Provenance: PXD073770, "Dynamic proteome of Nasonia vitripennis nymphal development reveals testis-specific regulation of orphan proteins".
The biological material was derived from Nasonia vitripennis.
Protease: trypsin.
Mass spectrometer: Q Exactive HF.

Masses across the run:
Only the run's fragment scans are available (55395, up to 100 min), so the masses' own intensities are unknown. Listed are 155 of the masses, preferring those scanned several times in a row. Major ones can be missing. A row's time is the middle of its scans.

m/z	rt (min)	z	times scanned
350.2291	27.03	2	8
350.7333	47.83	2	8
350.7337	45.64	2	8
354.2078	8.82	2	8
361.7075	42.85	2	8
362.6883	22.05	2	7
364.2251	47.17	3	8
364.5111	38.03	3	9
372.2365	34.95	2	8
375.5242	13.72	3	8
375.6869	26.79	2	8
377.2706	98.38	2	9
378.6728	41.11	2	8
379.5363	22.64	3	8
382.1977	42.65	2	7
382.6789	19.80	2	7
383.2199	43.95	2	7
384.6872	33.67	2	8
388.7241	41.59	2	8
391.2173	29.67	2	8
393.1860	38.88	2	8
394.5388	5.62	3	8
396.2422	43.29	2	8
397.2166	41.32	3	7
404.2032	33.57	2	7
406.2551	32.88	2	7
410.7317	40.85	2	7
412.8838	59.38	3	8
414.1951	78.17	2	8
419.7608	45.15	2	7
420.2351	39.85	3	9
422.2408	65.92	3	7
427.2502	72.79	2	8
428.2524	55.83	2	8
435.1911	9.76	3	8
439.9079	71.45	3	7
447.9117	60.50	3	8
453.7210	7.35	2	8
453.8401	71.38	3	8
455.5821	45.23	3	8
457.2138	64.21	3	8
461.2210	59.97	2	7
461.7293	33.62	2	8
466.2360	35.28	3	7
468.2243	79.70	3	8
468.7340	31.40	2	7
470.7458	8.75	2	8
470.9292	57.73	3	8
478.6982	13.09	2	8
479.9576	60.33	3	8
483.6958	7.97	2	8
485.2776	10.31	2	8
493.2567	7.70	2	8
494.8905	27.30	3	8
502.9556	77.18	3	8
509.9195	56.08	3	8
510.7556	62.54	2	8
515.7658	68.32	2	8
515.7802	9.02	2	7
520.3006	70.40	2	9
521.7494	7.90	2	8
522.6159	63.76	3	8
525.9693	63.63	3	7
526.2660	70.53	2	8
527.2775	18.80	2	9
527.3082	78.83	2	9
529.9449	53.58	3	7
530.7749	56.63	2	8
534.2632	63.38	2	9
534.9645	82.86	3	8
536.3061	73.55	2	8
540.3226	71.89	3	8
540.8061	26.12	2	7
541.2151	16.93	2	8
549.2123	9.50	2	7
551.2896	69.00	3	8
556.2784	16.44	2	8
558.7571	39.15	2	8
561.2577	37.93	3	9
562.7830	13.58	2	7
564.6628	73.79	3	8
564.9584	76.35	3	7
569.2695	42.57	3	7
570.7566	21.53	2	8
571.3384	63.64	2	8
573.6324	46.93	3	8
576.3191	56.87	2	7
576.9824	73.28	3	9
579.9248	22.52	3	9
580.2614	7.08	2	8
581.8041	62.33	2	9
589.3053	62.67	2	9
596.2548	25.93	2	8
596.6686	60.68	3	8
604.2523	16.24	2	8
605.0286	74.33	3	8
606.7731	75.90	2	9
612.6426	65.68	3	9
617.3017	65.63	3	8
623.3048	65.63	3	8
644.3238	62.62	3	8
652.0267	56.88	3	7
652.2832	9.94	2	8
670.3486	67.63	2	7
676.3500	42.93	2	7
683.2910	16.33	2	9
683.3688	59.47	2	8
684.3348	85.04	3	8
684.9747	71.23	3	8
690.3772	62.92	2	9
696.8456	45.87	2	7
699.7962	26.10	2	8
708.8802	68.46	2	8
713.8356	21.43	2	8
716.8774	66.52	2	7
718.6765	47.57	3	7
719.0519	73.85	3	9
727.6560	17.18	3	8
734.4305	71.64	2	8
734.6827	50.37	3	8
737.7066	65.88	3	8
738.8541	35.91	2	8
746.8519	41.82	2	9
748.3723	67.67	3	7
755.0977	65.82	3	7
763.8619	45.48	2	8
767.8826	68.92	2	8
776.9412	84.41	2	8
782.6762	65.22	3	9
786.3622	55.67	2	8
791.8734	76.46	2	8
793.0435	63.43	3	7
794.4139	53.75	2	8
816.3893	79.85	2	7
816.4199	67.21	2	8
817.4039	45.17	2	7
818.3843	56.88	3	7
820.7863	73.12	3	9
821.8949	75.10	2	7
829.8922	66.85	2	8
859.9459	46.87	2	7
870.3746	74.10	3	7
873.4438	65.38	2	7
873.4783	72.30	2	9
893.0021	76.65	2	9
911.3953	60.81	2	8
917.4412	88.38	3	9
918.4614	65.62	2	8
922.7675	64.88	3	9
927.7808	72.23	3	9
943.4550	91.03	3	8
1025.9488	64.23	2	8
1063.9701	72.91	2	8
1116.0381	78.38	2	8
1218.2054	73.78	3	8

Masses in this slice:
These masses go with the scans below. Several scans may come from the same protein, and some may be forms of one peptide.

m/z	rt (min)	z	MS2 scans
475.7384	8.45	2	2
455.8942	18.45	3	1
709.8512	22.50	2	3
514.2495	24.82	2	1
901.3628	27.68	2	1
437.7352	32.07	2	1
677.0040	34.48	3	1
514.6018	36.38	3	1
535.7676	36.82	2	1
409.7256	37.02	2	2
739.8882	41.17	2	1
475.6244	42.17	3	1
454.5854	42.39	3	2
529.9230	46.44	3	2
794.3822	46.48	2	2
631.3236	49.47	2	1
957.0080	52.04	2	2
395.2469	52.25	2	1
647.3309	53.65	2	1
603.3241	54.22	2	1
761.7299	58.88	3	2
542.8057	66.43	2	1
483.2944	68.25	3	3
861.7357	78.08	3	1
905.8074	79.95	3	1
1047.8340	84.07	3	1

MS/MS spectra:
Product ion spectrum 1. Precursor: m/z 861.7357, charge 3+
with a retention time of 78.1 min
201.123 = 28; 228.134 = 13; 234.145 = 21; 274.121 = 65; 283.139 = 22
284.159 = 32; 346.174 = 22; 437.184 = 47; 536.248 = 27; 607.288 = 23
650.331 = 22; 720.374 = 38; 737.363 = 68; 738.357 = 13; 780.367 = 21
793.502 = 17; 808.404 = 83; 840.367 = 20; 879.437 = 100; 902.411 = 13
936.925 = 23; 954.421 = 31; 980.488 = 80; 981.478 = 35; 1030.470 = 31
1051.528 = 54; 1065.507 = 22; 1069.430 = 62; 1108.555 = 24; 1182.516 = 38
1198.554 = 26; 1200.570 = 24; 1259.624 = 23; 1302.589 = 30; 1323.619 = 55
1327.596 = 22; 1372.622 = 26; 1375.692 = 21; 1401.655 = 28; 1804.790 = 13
Peptide: AASAWVGHPYFDVIDNSQDFESK, probability 90%
Peak assignments: 234.145 y2; 283.139 b4-H2O; 780.367 b8; 840.367 y7; 902.411 y15²⁺; 954.421 y8; 1069.430 y9; 1182.516 y10; 1302.589 b12; 1401.655 b13

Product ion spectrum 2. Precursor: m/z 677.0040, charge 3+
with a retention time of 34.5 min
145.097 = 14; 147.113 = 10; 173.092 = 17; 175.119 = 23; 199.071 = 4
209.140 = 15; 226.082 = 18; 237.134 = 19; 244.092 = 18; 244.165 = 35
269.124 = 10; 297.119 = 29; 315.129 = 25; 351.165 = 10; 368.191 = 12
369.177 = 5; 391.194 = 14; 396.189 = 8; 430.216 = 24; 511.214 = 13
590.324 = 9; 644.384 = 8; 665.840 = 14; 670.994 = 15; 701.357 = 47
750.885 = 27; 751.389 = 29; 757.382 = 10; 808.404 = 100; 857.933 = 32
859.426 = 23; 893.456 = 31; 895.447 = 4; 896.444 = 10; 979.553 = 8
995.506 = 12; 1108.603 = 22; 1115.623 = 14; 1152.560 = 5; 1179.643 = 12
Peptide: ENAVDVASLRDPQKDTDR, probability 99%
Peak assignments: 175.119 y1; 226.082 b2-H2O; 244.092 b2; 297.119 b3-H2O; 315.129 b3; 391.194 y3; 396.189 b4-H2O; 430.216 y7²⁺; 511.214 b5-H2O; 665.840 y11²⁺; 670.994 precursor-H2O³⁺; 701.357 y12²⁺; 750.885 y13²⁺; 751.389 y13²⁺ 13C; 808.404 y14²⁺; 857.933 y15²⁺; 859.426 y7; 893.456 y16²⁺; 1152.560 b11-H2O

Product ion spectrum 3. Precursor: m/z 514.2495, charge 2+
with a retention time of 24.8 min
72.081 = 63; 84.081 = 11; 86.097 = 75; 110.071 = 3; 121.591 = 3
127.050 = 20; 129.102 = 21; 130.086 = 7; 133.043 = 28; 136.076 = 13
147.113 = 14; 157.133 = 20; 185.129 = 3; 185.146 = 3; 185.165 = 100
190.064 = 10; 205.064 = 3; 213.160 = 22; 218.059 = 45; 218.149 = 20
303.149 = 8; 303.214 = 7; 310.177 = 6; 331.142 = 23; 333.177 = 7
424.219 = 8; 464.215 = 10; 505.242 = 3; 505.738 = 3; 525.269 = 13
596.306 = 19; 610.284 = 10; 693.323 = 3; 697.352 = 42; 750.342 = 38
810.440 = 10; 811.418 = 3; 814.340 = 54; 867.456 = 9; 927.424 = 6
Peptide: C[+57.0215]GLTATNYK, probability 99%
Peak assignments: 84.081 Imm-K-NH3; 86.097 Imm-L/I; 129.102 y1-H2O; 130.086 y1-NH3; 133.043 a1; 136.076 Imm-Y; 147.113 y1; 190.064 a2; 218.059 b2; 303.149 a3; 310.177 y2; 331.142 b3; 424.219 y3; 505.242 precursor-H2O²⁺; 505.738 precursor-NH3²⁺; 525.269 y4; 596.306 y5; 697.352 y6; 810.440 y7; 867.456 y8
Probably mixed in: VLGM[+15.9949]NYDAK (2+, m/z 513.75): 213.160 b2; 218.149 y2; 333.177 y3; 610.284 y5; 814.340 y7; 927.424 y8

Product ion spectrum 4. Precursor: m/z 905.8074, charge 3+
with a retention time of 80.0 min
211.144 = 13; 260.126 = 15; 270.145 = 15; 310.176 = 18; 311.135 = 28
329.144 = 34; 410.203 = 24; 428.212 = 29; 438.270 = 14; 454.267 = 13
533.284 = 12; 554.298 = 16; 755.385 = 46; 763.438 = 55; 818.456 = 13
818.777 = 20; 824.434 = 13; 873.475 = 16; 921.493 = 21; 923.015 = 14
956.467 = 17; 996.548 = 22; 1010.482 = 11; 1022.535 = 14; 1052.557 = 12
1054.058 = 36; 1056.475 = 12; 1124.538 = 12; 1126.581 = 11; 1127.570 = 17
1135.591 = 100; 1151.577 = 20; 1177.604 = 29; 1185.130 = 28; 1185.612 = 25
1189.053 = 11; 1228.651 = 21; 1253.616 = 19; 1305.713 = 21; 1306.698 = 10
Peptide: SATSVYDFVVNNIKGEEVPLDKYK, probability 90%
Peak assignments: 211.144 int. PL; 260.126 b3; 310.176 y2; 329.144 b4-H2O; 428.212 b5-H2O; 438.270 y3; 454.267 int. PLDK; 763.438 y6; 873.475 y15²⁺; 923.015 y16²⁺; 996.548 y17²⁺; 1054.058 y18²⁺; 1126.581 y19-H2O²⁺; 1135.591 y19²⁺; 1177.604 y10; 1185.130 y20²⁺; 1228.651 y21²⁺; 1305.713 y11

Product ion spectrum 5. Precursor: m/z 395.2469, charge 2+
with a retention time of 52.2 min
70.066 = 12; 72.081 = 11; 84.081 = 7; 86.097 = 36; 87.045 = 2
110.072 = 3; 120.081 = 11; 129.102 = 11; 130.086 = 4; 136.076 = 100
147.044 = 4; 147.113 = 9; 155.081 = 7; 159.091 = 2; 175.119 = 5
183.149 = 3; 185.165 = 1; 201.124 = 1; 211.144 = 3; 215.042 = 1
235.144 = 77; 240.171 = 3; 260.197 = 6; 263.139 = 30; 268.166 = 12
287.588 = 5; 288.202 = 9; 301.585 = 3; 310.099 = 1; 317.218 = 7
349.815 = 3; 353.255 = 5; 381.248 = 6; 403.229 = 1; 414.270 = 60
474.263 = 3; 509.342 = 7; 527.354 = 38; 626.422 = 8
Peptide: YVIPGIK, probability 99%
Peak assignments: 70.066 Imm-P; 72.081 Imm-V; 84.081 Imm-K-NH3; 86.097 Imm-L/I; 129.102 y1-H2O; 130.086 y1-NH3; 136.076 Imm-Y; 147.113 y1; 155.081 int. PG; 183.149 int. IP-CO; 211.144 int. IP; 235.144 a2; 260.197 y2; 263.139 b2; 268.166 int. IPG; 317.218 y3; 381.248 int. IPGI; 414.270 y4; 527.354 y5; 626.422 y6

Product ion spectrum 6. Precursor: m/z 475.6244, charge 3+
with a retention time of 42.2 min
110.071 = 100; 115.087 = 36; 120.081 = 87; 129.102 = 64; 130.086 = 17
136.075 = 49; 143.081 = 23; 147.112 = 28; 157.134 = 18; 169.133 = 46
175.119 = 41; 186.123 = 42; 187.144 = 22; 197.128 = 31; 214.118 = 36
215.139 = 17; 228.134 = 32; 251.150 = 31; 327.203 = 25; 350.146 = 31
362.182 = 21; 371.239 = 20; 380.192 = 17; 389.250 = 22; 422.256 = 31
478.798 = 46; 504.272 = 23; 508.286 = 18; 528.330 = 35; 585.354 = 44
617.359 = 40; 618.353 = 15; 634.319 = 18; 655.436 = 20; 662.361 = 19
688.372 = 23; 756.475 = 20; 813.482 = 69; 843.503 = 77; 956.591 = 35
Peptide: AAINVISTGVKPVR, probability 99%
Peak assignments: 115.087 a2; 143.081 b2; 175.119 y1; 186.123 y3²⁺; 327.203 int. INV; 371.239 y3; 422.256 y8²⁺; 478.798 y9²⁺; 528.330 y10²⁺; 585.354 y11²⁺; 617.359 b13-NH3²⁺; 756.475 y7; 843.503 y8; 956.591 y9

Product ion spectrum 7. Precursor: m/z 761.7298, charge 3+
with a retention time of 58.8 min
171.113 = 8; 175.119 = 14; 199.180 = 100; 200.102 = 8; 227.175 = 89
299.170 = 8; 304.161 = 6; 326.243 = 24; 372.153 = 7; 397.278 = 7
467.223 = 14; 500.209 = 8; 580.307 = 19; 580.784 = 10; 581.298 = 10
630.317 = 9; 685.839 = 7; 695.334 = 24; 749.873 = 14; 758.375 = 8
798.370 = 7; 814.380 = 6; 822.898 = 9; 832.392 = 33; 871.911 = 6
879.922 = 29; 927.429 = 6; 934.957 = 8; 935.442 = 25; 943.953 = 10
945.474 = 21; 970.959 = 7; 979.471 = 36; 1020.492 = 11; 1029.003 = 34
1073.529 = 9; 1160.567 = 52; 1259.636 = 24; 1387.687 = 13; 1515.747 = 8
Peptide: LIVAQNEQQVSQLHDLYER, probability 99%
Peak assignments: 171.113 int. VA; 175.119 y1; 199.180 a2; 200.102 int. AQ; 227.175 b2; 299.170 int. VAQ; 304.161 y2; 326.243 b3; 372.153 int. QNE; 397.278 b4; 467.223 y3; 500.209 int. QNEQ; 580.307 y4; 580.784 y9²⁺; 630.317 y10²⁺; 685.839 y11-NH3²⁺; 695.334 y5; 749.873 y12-NH3²⁺; 758.375 y12²⁺; 814.380 y6-H2O; 822.898 y13²⁺; 832.392 y6; 879.922 y14²⁺; 935.442 y15-NH3²⁺; 943.953 y15²⁺; 945.474 y7; 970.959 y16-NH3²⁺; 979.471 y16²⁺; 1020.492 y17-NH3²⁺; 1029.003 y17²⁺; 1073.529 y8; 1160.567 y9; 1259.636 y10; 1387.687 y11; 1515.747 y12

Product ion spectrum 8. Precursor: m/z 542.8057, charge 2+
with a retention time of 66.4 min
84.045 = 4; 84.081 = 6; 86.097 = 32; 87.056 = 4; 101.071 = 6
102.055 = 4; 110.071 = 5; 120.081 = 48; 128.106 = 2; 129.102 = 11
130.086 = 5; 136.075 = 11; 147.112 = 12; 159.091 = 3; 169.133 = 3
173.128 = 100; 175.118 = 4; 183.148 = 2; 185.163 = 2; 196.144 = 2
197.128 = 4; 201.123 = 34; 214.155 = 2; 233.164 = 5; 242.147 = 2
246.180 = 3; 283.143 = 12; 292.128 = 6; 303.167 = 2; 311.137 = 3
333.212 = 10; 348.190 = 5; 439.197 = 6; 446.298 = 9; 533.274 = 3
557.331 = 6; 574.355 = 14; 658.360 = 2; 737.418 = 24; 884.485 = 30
Peptide: SLFYQLSVK, probability 99%
Peak assignments: 84.045 Imm-Q-NH3; 84.081 Imm-K-NH3; 86.097 Imm-L/I; 101.071 Imm-Q; 120.081 Imm-F; 129.102 y1-H2O; 130.086 y1-NH3; 136.075 Imm-Y; 147.112 y1; 173.128 a2; 201.123 b2; 214.155 int. QL-CO; 242.147 int. QL; 246.180 y2; 283.143 int. FY-CO; 292.128 int. YQ; 311.137 int. FY; 333.212 y3; 348.190 b3; 439.197 int. FYQ; 446.298 y4; 557.331 y5-NH3; 574.355 y5; 737.418 y6; 884.485 y7

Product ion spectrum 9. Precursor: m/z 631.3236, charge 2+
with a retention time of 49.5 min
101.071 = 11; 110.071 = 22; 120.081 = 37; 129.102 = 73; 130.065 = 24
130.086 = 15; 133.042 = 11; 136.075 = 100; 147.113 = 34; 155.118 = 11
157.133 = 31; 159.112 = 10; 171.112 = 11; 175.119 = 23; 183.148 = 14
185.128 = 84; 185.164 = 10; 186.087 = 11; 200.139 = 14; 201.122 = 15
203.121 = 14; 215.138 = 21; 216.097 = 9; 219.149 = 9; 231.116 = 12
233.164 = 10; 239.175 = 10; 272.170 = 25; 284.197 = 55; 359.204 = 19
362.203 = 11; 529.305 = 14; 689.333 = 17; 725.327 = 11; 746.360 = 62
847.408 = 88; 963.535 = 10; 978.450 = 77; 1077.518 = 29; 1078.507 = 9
Peptide: LAVMTGC[+57.0215]GLSPR, probability 99%
Peak assignments: 133.042 Imm-C(cam); 157.133 a2; 171.112 int. AV; 175.119 y1; 185.128 b2; 201.122 int. LS; 203.121 int. VM-CO; 231.116 int. VM; 272.170 y2; 284.197 b3; 359.204 y3; 529.305 y5; 689.333 y6; 746.360 y7; 847.408 y8; 978.450 y9; 1077.518 y10

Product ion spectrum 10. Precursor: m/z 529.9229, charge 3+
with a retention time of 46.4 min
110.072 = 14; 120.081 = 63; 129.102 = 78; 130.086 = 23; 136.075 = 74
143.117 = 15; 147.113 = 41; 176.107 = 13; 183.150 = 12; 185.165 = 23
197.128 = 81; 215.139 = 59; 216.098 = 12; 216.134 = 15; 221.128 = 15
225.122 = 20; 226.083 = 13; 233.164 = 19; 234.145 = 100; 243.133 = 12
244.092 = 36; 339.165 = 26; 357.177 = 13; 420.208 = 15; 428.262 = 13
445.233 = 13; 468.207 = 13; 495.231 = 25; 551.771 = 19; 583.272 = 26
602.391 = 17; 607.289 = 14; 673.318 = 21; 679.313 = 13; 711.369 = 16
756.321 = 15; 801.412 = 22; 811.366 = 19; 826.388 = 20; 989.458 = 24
Peptide: ELNELYDKYADSK, probability 99%
Peak assignments: 129.102 y1-H2O; 130.086 y1-NH3; 136.075 Imm-Y; 147.113 y1; 215.139 a2; 216.098 int. NE-CO; 216.134 y2-H2O; 225.122 b2-H2O; 226.083 int. NE-H2O; 234.145 y2; 243.133 b2; 244.092 int. NE; 339.165 b3-H2O; 357.177 b3; 420.208 y4; 468.207 b4-H2O; 495.231 y8²⁺; 551.771 y9²⁺; 583.272 y5; 607.289 y10-H2O²⁺; 673.318 y11²⁺; 711.369 y6; 826.388 y7; 989.458 y8

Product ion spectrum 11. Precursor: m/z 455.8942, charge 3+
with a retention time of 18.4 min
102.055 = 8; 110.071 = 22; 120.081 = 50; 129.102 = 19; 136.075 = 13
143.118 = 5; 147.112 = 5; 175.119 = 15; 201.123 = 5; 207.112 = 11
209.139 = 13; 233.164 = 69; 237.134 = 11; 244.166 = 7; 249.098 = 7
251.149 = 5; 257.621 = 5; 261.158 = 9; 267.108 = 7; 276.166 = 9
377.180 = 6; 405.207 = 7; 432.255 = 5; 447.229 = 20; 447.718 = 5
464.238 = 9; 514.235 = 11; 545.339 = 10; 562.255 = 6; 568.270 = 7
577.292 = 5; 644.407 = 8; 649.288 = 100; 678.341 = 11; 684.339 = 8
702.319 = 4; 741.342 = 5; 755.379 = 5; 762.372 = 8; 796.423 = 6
Peptide: HVLTC[+57.0215]AGLHSDR, probability 99%
Peak assignments: 110.071 Imm-H; 175.119 y1; 209.139 a2; 237.134 b2; 257.621 y4²⁺; 377.180 y3; 514.235 y4; 684.339 y6; 755.379 y7

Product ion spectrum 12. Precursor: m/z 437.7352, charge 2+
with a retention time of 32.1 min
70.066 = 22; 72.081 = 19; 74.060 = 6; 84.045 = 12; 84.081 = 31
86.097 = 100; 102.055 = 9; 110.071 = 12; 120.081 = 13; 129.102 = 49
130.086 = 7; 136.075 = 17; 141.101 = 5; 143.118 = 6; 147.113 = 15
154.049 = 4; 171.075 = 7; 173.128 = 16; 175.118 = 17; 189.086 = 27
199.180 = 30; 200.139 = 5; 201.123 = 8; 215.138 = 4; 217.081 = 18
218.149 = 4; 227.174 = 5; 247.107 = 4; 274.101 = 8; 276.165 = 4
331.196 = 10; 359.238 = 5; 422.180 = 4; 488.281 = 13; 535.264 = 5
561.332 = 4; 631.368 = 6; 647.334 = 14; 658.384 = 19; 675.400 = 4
Peptide: SEGIELAR, probability 99%
Peak assignments: 84.045 Imm-E-H2O; 86.097 Imm-L/I; 102.055 Imm-E; 175.118 y1; 189.086 a2; 217.081 b2; 274.101 b3; 359.238 y3; 488.281 y4; 658.384 y6

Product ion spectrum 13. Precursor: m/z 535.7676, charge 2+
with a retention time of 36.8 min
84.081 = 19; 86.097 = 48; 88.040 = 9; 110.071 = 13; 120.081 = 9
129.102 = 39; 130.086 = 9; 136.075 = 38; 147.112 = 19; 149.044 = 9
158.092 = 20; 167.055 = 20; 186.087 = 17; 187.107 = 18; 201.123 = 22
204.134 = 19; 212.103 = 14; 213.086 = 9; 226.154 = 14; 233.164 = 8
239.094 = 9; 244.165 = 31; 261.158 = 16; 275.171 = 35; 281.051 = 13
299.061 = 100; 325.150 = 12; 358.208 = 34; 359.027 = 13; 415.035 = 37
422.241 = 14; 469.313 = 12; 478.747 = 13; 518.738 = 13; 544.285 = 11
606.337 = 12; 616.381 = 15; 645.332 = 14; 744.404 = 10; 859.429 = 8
Peptide: NPDVTWNPK, probability 99%
Peak assignments: 84.081 Imm-K-NH3; 88.040 Imm-D; 129.102 y1-H2O; 130.086 y1-NH3; 147.112 y1; 212.103 b2; 226.154 y2-H2O; 244.165 y2; 358.208 y3; 478.747 y8²⁺; 544.285 y4; 645.332 y5; 744.404 y6; 859.429 y7

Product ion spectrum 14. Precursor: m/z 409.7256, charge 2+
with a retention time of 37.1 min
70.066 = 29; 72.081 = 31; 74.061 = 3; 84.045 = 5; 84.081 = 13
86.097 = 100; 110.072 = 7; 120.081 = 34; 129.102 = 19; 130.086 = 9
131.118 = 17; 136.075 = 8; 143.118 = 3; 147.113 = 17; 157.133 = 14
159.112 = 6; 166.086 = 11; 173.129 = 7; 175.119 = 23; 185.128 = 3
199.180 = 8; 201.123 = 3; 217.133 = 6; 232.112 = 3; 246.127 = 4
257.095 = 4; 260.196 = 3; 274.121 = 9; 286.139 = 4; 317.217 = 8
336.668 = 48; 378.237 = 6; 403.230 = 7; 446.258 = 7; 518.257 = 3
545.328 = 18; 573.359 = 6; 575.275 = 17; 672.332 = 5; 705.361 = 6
Peptide: LC[+57.0215]VEGLK, probability 95%
Peak assignments: 72.081 Imm-V; 84.045 Imm-E-H2O; 84.081 Imm-K-NH3; 86.097 Imm-L/I; 129.102 y1-H2O; 130.086 y1-NH3; 147.113 y1; 246.127 a2; 260.196 y2; 274.121 b2; 286.139 int. VEG; 317.217 y3; 446.258 y4; 545.328 y5; 672.332 b6; 705.361 y6

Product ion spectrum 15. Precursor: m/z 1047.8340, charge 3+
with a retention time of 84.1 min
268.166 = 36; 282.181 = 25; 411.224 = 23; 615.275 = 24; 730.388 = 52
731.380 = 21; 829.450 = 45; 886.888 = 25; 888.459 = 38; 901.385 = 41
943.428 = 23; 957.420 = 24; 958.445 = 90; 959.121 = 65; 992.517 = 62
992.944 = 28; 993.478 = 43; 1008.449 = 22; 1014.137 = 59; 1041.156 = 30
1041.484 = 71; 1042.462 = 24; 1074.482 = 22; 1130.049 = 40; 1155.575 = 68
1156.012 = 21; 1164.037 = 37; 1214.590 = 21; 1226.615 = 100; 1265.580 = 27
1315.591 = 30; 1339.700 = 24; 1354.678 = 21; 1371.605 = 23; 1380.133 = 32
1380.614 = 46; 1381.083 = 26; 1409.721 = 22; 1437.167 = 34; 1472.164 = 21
Peptide: GPLPPDSAFPPFQDFDVVHNYLQSNNPK isolated at M+1, probability 50%
Peak assignments: 268.166 b3; 1041.484 precursor-H2O³⁺; 1130.049 y19²⁺; 1214.590 y10; 1380.133 y24-NH3²⁺; 1437.167 y25²⁺

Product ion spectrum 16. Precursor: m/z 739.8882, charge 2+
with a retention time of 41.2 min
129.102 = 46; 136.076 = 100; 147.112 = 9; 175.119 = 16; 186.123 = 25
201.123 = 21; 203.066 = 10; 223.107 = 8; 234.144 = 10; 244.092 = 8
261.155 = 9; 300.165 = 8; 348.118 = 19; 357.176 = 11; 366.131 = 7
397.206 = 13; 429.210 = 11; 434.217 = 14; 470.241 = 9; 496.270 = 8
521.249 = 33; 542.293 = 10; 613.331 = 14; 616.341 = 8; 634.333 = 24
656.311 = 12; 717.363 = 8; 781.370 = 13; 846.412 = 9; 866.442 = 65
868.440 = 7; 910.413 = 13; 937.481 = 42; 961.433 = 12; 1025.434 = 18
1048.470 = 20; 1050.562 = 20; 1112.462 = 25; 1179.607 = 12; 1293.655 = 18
Peptide: GKNELAPIC[+57.0215]VYSK, probability 99%
Peak assignments: 129.102 y1-H2O; 136.076 Imm-Y; 147.112 y1; 186.123 b2; 234.144 y2; 244.092 int. NE; 300.165 b3; 357.176 int. NEL; 397.206 y3; 429.210 b4; 470.241 int. PIC[+57.0215]V; 496.270 y4; 542.293 b5; 613.331 b6; 656.311 y5; 866.442 y7; 937.481 y8; 1050.562 y9; 1179.607 y10; 1293.655 y11
Probably mixed in: DSYSDEM[+15.9949]LSC[+57.0215]VR (2+, m/z 739.30): 175.119 y1; 203.066 b2; 366.131 b3; 434.217 y3; 521.249 y4; 634.333 y5; 781.370 y6; 910.413 y7; 1025.434 y8; 1112.462 y9

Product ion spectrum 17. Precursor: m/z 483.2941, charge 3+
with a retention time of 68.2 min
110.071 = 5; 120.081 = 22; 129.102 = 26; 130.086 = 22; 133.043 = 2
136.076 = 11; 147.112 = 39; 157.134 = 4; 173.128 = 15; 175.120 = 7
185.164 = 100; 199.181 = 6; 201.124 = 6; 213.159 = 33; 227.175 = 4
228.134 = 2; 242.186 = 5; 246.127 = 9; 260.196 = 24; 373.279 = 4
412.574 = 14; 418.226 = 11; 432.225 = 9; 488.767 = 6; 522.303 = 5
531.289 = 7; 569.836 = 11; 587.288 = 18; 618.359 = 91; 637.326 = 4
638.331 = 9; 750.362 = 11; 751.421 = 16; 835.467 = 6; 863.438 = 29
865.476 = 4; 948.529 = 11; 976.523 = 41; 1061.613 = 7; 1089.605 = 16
Peptide: IVPFRGEYLLLK, probability 90%
Peak assignments: 120.081 Imm-F; 129.102 y1-H2O; 130.086 y1-NH3; 136.076 Imm-Y; 147.112 y1; 185.164 a2; 199.181 int. LL-CO; 213.159 b2; 227.175 int. LL; 242.186 y2-H2O; 260.196 y2; 373.279 y3; 412.574 y10³⁺; 569.836 y9²⁺; 587.288 int. PFRGE; 618.359 y10²⁺

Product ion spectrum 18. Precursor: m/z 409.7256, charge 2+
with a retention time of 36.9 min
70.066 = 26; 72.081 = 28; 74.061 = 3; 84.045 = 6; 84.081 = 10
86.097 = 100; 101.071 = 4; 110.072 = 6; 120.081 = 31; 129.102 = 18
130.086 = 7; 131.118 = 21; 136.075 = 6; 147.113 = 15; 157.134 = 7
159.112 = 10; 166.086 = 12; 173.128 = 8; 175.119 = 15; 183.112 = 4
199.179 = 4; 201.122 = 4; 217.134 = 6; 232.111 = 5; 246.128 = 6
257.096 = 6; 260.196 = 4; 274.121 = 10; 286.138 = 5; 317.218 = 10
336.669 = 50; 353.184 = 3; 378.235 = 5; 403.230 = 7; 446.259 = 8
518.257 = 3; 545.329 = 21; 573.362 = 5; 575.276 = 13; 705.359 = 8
Same precursor as scan 14 and at about the same time. The peaks in common include scan 14's b2, y1, y2, y3, y4, y5 and y6.
Peptide: LC[+57.0215]VEGLK, probability 95%
Peak assignments: 72.081 Imm-V; 84.045 Imm-E-H2O; 84.081 Imm-K-NH3; 86.097 Imm-L/I; 129.102 y1-H2O; 130.086 y1-NH3; 147.113 y1; 246.128 a2; 260.196 y2; 274.121 b2; 286.138 int. VEG; 317.218 y3; 353.184 y6²⁺; 446.259 y4; 545.329 y5; 705.359 y6

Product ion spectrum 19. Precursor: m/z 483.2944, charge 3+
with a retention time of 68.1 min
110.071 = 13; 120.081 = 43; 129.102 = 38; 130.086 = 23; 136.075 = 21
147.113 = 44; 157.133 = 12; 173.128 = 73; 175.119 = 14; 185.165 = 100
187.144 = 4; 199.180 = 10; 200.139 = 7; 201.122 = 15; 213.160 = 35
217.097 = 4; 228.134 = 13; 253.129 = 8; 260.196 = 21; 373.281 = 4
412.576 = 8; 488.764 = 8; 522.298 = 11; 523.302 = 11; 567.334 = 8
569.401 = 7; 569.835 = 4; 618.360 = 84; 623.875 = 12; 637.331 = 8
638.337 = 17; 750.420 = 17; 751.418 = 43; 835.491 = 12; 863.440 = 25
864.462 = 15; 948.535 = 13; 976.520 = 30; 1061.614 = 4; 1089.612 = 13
Same precursor as scan 17 and at about the same time. The peaks in common include scan 17's b2, y1, y2, y3, y9²⁺, y10²⁺ and y10³⁺.
Peptide: IVPFRGEYLLLK, probability 99%
Peak assignments: 120.081 Imm-F; 129.102 y1-H2O; 130.086 y1-NH3; 136.075 Imm-Y; 147.113 y1; 185.165 a2; 187.144 y3²⁺; 213.160 b2; 260.196 y2; 373.281 y3; 412.576 y10³⁺; 569.835 y9²⁺; 618.360 y10²⁺; 835.491 y7

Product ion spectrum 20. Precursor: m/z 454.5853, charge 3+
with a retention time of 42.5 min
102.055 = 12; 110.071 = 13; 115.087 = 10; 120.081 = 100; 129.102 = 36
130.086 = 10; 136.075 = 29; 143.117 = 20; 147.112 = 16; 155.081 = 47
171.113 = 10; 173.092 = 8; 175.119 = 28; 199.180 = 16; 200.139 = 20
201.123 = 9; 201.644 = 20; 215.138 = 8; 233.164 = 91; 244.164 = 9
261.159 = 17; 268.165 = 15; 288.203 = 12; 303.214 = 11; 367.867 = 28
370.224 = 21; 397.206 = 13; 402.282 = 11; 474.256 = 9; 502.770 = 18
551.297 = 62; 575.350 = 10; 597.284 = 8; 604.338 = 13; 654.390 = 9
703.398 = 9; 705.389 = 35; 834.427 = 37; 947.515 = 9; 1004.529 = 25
Peptide: FIPGIETSDVKR, probability 99%
Peak assignments: 102.055 Imm-E; 120.081 Imm-F; 143.117 int. GI-CO; 155.081 int. PG; 171.113 int. GI; 175.119 y1; 201.644 y3²⁺; 233.164 a2; 261.159 b2; 268.165 int. IPG; 303.214 y2; 367.867 y10³⁺; 397.206 int. PGIE; 402.282 y3; 474.256 y8²⁺; 502.770 y9²⁺; 551.297 y10²⁺; 604.338 y5; 705.389 y6; 834.427 y7; 947.515 y8; 1004.529 y9

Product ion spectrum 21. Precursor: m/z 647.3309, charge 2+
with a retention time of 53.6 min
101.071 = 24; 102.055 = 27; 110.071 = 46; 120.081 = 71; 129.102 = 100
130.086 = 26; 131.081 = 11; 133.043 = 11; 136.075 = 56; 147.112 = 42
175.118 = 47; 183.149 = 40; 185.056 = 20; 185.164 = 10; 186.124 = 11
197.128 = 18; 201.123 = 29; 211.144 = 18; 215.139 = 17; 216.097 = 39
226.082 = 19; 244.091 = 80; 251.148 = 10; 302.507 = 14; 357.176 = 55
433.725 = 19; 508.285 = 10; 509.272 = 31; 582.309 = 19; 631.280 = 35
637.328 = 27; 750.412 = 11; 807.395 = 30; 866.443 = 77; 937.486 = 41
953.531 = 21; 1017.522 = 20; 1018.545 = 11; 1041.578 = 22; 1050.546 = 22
Compared with scan 16, this peptide measures about 185.11 Da lighter. Shared peaks include that scan's y1, y7 and y8. Moved by the same mass: scan 16's b4 to 244.091 (b2 here), b5 to 357.176 (b3 here).
Peptide: NELAPIC[+57.0215]VYSK, probability 90%
Peak assignments: 102.055 Imm-E; 129.102 y1-H2O; 130.086 y1-NH3; 133.043 Imm-C(cam); 136.075 Imm-Y; 147.112 y1; 216.097 a2; 226.082 b2-H2O; 244.091 b2; 357.176 b3; 433.725 y7²⁺; 866.443 y7; 937.486 y8

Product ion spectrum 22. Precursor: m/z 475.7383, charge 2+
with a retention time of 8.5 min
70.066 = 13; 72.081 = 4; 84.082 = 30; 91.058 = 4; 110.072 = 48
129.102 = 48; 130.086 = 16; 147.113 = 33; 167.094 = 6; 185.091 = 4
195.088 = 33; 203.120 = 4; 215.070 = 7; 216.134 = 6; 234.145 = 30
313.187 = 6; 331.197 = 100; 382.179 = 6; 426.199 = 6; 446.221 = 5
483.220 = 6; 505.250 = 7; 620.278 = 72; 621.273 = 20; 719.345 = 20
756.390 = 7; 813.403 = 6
Peptide: HGPNVDPSK, probability 99%
Peak assignments: 70.066 Imm-P; 72.081 Imm-V; 84.082 Imm-K-NH3; 110.072 Imm-H; 129.102 y1-H2O; 130.086 y1-NH3; 147.113 y1; 167.094 a2; 185.091 int. PS; 195.088 b2; 216.134 y2-H2O; 234.145 y2; 313.187 y3-H2O; 331.197 y3; 426.199 int. PNVD; 446.221 y4; 505.250 b5; 620.278 b6; 756.390 y7; 813.403 y8

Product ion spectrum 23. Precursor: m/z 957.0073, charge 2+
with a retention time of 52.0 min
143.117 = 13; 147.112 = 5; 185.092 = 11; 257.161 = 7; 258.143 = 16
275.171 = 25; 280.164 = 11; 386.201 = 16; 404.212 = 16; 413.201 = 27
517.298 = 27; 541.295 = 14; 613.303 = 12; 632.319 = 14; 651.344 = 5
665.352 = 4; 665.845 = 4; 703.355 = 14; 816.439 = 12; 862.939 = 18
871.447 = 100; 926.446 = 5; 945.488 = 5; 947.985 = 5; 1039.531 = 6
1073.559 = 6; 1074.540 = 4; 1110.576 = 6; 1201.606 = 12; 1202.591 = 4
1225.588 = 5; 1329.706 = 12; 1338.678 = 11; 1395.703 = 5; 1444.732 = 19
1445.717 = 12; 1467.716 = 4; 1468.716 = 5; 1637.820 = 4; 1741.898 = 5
Peptide: no confident match

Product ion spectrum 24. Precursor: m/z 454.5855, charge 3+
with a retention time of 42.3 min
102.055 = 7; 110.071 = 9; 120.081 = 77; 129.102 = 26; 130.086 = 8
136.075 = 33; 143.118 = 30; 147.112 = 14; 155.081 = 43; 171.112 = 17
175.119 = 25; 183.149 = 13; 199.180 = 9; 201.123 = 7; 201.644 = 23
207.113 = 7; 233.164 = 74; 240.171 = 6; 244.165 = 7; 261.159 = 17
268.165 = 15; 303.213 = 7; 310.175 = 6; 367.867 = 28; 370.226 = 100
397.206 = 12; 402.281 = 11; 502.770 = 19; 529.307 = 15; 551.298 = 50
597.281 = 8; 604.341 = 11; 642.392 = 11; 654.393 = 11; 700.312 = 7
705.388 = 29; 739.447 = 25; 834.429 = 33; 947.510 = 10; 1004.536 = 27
The same precursor as scan 20 and at about the same time. The peaks in common include that scan's y5, y6, y7, y8, y9, y9²⁺, y10²⁺ and y10³⁺.
Peptide: FIPGIETSDVKR, probability 99%
Peak assignments: 102.055 Imm-E; 120.081 Imm-F; 143.118 int. GI-CO; 155.081 int. PG; 171.112 int. GI; 175.119 y1; 201.644 y3²⁺; 233.164 a2; 261.159 b2; 268.165 int. IPG; 303.213 y2; 367.867 y10³⁺; 397.206 int. PGIE; 402.281 y3; 502.770 y9²⁺; 551.298 y10²⁺; 604.341 y5; 705.388 y6; 834.429 y7; 947.510 y8; 1004.536 y9

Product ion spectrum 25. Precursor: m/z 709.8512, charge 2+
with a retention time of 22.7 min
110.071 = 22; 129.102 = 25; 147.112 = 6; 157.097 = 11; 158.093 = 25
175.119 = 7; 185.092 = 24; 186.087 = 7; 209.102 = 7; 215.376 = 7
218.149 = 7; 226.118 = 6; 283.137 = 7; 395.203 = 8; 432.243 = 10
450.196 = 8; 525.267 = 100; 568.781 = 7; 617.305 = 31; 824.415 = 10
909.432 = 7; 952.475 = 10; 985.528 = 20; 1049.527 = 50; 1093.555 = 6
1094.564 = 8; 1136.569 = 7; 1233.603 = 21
Peptide: NAPSPGATSSM[+15.9949]AIAK, probability 99%
Peak assignments: 129.102 y1-H2O; 147.112 y1; 157.097 int. PS-CO; 158.093 a2; 185.092 int. PS; 186.087 b2; 218.149 y2; 226.118 int. PGA; 283.137 b3; 450.196 b5-NH3; 525.267 y11²⁺; 568.781 y12²⁺; 617.305 y13²⁺; 824.415 y8; 952.475 y10; 985.528 y11-CH4SO; 1049.527 y11; 1136.569 y12; 1233.603 y13

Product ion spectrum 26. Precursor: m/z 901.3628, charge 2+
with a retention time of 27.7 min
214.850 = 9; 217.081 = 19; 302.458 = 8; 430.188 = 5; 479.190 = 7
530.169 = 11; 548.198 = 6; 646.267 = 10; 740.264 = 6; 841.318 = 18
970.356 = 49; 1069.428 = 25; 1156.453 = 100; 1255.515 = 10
Peptide: TDTDNVSVETC[+57.0215]TC[+57.0215]GDK, probability 99%
Peak assignments: 217.081 b2; 479.190 y4; 530.169 b5-NH3; 646.267 b6; 740.264 y6; 841.318 y7; 970.356 y8; 1069.428 y9; 1156.453 y10; 1255.515 y11

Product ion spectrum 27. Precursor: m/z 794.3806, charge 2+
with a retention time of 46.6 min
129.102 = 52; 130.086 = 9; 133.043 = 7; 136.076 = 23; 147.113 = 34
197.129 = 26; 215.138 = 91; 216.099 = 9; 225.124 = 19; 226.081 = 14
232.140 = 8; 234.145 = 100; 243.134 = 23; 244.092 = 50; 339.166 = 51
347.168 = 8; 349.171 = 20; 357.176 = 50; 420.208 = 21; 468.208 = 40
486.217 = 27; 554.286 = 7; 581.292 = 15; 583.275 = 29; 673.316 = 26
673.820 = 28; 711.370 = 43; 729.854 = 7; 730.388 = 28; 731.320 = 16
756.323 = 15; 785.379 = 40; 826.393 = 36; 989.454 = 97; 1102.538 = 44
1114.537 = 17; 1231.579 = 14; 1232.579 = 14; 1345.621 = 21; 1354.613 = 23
Same neutral mass as scan 10, at another charge and at about the same time. Recurring here: scan 10's y1, y2, y4, y5, y6, y7, y8 and y11²⁺.
Peptide: ELNELYDKYADSK, probability 99%
Peak assignments: 129.102 y1-H2O; 130.086 y1-NH3; 136.076 Imm-Y; 147.113 y1; 215.138 a2; 216.099 int. NE-CO; 225.124 b2-H2O; 226.081 int. NE-H2O; 234.145 y2; 243.134 b2; 244.092 int. NE; 339.166 b3-H2O; 349.171 y3; 357.176 b3; 420.208 y4; 468.208 b4-H2O; 486.217 b4; 581.292 b5-H2O; 583.275 y5; 673.316 y11²⁺; 673.820 y11²⁺ 13C; 711.370 y6; 729.854 y12²⁺; 785.379 precursor-H2O²⁺; 826.393 y7; 989.454 y8; 1102.538 y9; 1231.579 y10; 1232.579 y10 13C; 1345.621 y11; 1354.613 b11

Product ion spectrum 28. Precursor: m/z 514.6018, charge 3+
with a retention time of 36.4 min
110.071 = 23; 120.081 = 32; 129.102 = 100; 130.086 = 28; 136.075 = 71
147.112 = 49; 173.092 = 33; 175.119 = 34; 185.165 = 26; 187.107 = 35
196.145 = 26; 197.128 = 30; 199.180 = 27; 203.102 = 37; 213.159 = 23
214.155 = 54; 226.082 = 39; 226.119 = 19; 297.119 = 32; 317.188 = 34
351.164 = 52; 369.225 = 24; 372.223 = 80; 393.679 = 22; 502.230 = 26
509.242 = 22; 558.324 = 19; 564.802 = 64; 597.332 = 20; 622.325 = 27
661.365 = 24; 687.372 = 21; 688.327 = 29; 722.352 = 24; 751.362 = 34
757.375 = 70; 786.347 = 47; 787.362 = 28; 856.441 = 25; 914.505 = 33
Peptide: ENAVDVASLRDPQK, probability 90%
Peak assignments: 129.102 y1-H2O; 130.086 y1-NH3; 147.112 y1; 226.082 b2-H2O; 297.119 b3-H2O; 372.223 y3; 564.802 y10²⁺; 914.505 y8

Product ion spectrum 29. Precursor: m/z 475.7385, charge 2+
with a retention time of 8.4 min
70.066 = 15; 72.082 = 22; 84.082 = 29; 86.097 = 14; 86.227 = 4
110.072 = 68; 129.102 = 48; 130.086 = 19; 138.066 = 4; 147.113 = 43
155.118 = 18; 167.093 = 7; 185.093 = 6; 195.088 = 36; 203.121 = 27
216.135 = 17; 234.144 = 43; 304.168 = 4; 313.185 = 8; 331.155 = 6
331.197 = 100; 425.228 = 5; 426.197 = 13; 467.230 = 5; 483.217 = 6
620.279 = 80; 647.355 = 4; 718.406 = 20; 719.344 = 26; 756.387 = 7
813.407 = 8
The same precursor as scan 22 and at about the same time. Recurring here: scan 22's b2, b6, y1, y2, y3, y7 and y8.
Peptide: HGPNVDPSK, probability 99%
Peak assignments: 70.066 Imm-P; 72.082 Imm-V; 84.082 Imm-K-NH3; 110.072 Imm-H; 129.102 y1-H2O; 130.086 y1-NH3; 147.113 y1; 167.093 a2; 185.093 int. PS; 195.088 b2; 216.135 y2-H2O; 234.144 y2; 313.185 y3-H2O; 331.197 y3; 426.197 int. PNVD; 620.279 b6; 756.387 y7; 813.407 y8

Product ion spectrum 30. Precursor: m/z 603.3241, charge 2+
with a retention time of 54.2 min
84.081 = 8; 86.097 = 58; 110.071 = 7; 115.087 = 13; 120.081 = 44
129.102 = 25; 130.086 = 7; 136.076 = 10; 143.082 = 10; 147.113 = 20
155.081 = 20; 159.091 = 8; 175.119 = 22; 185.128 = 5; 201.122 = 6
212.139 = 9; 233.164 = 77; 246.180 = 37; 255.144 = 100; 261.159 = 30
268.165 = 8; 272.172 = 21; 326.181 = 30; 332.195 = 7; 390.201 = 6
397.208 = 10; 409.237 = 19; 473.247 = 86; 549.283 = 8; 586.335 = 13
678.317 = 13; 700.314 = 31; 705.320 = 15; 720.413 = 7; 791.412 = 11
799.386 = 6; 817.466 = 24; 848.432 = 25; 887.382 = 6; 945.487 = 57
Against scan 20, the neutral mass is about 156.10 Da lighter. Recurring here: scan 20's b2. Moved by the same mass: that scan's y2 to 147.113 (y1 here), y3 to 246.180 (y2 here), y6 to 549.283 (y5 here), y8 to 791.412 (y7 here), y9 to 848.432 (y8 here).
Peptide: FIPGIETSDVK, probability 99%
Peak assignments: 84.081 Imm-K-NH3; 86.097 Imm-L/I; 120.081 Imm-F; 129.102 y1-H2O; 130.086 y1-NH3; 147.113 y1; 155.081 int. PG; 233.164 a2; 246.180 y2; 261.159 b2; 268.165 int. IPG; 397.208 int. PGIE; 473.247 y9²⁺; 549.283 y5; 791.412 y7; 848.432 y8; 945.487 y9

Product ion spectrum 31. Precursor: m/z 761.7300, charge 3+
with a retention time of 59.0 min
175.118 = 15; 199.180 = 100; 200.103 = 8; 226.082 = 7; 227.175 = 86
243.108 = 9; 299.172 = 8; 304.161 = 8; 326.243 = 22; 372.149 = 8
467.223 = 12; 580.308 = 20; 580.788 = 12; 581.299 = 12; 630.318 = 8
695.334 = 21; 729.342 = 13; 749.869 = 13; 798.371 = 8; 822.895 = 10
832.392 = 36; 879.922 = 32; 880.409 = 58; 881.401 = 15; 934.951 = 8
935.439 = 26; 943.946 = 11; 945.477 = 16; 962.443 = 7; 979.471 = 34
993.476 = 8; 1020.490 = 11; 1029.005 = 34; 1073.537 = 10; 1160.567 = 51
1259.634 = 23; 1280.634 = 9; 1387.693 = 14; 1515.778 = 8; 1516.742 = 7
Same precursor as scan 7 and at about the same time. Shared peaks include that scan's y10, y10²⁺, y11, y13²⁺, y14²⁺, y15²⁺, y16²⁺ and y17²⁺.
Peptide: LIVAQNEQQVSQLHDLYER, probability 99%
Peak assignments: 175.118 y1; 199.180 a2; 200.103 int. AQ; 227.175 b2; 243.108 int. QN; 299.172 int. VAQ; 304.161 y2; 326.243 b3; 372.149 int. QNE; 467.223 y3; 580.308 y4; 580.788 y9²⁺; 630.318 y10²⁺; 695.334 y5; 749.869 y12-NH3²⁺; 822.895 y13²⁺; 832.392 y6; 879.922 y14²⁺; 934.951 y15-H2O²⁺; 935.439 y15-NH3²⁺; 943.946 y15²⁺; 945.477 y7; 979.471 y16²⁺; 1020.490 y17-NH3²⁺; 1029.005 y17²⁺; 1073.537 y8; 1160.567 y9; 1259.634 y10; 1387.693 y11

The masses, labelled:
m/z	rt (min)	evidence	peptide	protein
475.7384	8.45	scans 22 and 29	HGPNVDPSK	Glutathione peroxidase (A0A7M7HDW6)
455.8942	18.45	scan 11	HVLTC[+57.0215]AGLHSDR	L-2-hydroxyglutarate dehydrogenase, mitochondrial (A0A7M7QWV4)
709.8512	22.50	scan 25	NAPSPGATSSM[+15.9949]AIAK	L-2-hydroxyglutarate dehydrogenase, mitochondrial (A0A7M7QWV4)
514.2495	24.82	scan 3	C[+57.0215]GLTATNYK	Glutathione peroxidase (A0A7M7HDW6)
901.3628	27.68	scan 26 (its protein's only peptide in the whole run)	TDTDNVSVETC[+57.0215]TC[+57.0215]GDK	Protein sleepless (A0A7M7GCA6) (rests on one peptide)
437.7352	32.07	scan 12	SEGIELAR	NadR/Ttd14 AAA domain-containing protein (A0A7M7ILT0)
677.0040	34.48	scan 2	ENAVDVASLRDPQKDTDR	Cytochrome b-c1 complex subunit Rieske, mitochondrial (A0A7M6UG90)
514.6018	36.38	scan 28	ENAVDVASLRDPQK	Cytochrome b-c1 complex subunit Rieske, mitochondrial (A0A7M6UG90)
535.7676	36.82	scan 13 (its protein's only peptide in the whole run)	NPDVTWNPK	Uncharacterized protein (A0A7M6UW94) (rests on one peptide)
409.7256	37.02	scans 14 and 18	LC[+57.0215]VEGLK	L-2-hydroxyglutarate dehydrogenase, mitochondrial (A0A7M7QWV4)
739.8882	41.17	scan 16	GKNELAPIC[+57.0215]VYSK	L-2-hydroxyglutarate dehydrogenase, mitochondrial (A0A7M7QWV4)
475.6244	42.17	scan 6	AAINVISTGVKPVR	Cytochrome b-c1 complex subunit Rieske, mitochondrial (A0A7M6UG90)
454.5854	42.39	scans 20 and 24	FIPGIETSDVKR	L-2-hydroxyglutarate dehydrogenase, mitochondrial (A0A7M7QWV4)
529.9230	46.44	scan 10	ELNELYDKYADSK	Glutathione peroxidase (A0A7M7HDW6)
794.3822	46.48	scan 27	ELNELYDKYADSK	Glutathione peroxidase (A0A7M7HDW6)
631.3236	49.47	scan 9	LAVMTGC[+57.0215]GLSPR	L-2-hydroxyglutarate dehydrogenase, mitochondrial (A0A7M7QWV4)
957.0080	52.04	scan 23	not assigned	-
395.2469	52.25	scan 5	YVIPGIK	L-2-hydroxyglutarate dehydrogenase, mitochondrial (A0A7M7QWV4)
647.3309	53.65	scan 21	NELAPIC[+57.0215]VYSK	L-2-hydroxyglutarate dehydrogenase, mitochondrial (A0A7M7QWV4)
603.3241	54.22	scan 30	FIPGIETSDVK	L-2-hydroxyglutarate dehydrogenase, mitochondrial (A0A7M7QWV4)
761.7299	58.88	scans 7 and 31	LIVAQNEQQVSQLHDLYER	L-2-hydroxyglutarate dehydrogenase, mitochondrial (A0A7M7QWV4)
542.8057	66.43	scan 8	SLFYQLSVK	L-2-hydroxyglutarate dehydrogenase, mitochondrial (A0A7M7QWV4)
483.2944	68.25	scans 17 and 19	IVPFRGEYLLLK	L-2-hydroxyglutarate dehydrogenase, mitochondrial (A0A7M7QWV4)
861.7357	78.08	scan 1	AASAWVGHPYFDVIDNSQDFESK	NadR/Ttd14 AAA domain-containing protein (A0A7M7ILT0)
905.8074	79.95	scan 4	SATSVYDFVVNNIKGEEVPLDKYK	Glutathione peroxidase (A0A7M7HDW6)
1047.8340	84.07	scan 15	GPLPPDSAFPPFQDFDVVHNYLQSNNPK isolated at M+1 (uncertain)	NadR/Ttd14 AAA domain-containing protein (A0A7M7ILT0), if the peptide is right

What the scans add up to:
- Scans 1 and 12: 2 peptides of NadR/Ttd14 AAA domain-containing protein (100116049, A0A7M7ILT0). These scans cover residues 189-196 and 202-224 of its 528 residues. Scan 15 may belong here too.
- Scans 2, 6 and 28: 3 peptides of Cytochrome b-c1 complex subunit Rieske, mitochondrial (100114128, A0A7M6UG90). These scans cover residues 16-29 and 189-206 of its 275 residues.
- Scans 3, 4, 10, 22, 27 and 29: 4 peptides of Glutathione peroxidase (100677983, A0A7M7HDW6). These scans cover residues 35-58, 71-92 and 177-185 of its 194 residues.
- Scans 5, 7, 8, 9, 11, 14, 16, 17, 18, 19, 20, 21, 24, 25, 30 and 31: 12 peptides of L-2-hydroxyglutarate dehydrogenase, mitochondrial (100115746, A0A7M7QWV4). These scans cover residues 99-105, 124-142, 217-229, 237-272, 347-353, 358-366, 371-382 and 420-434 of its 446 residues.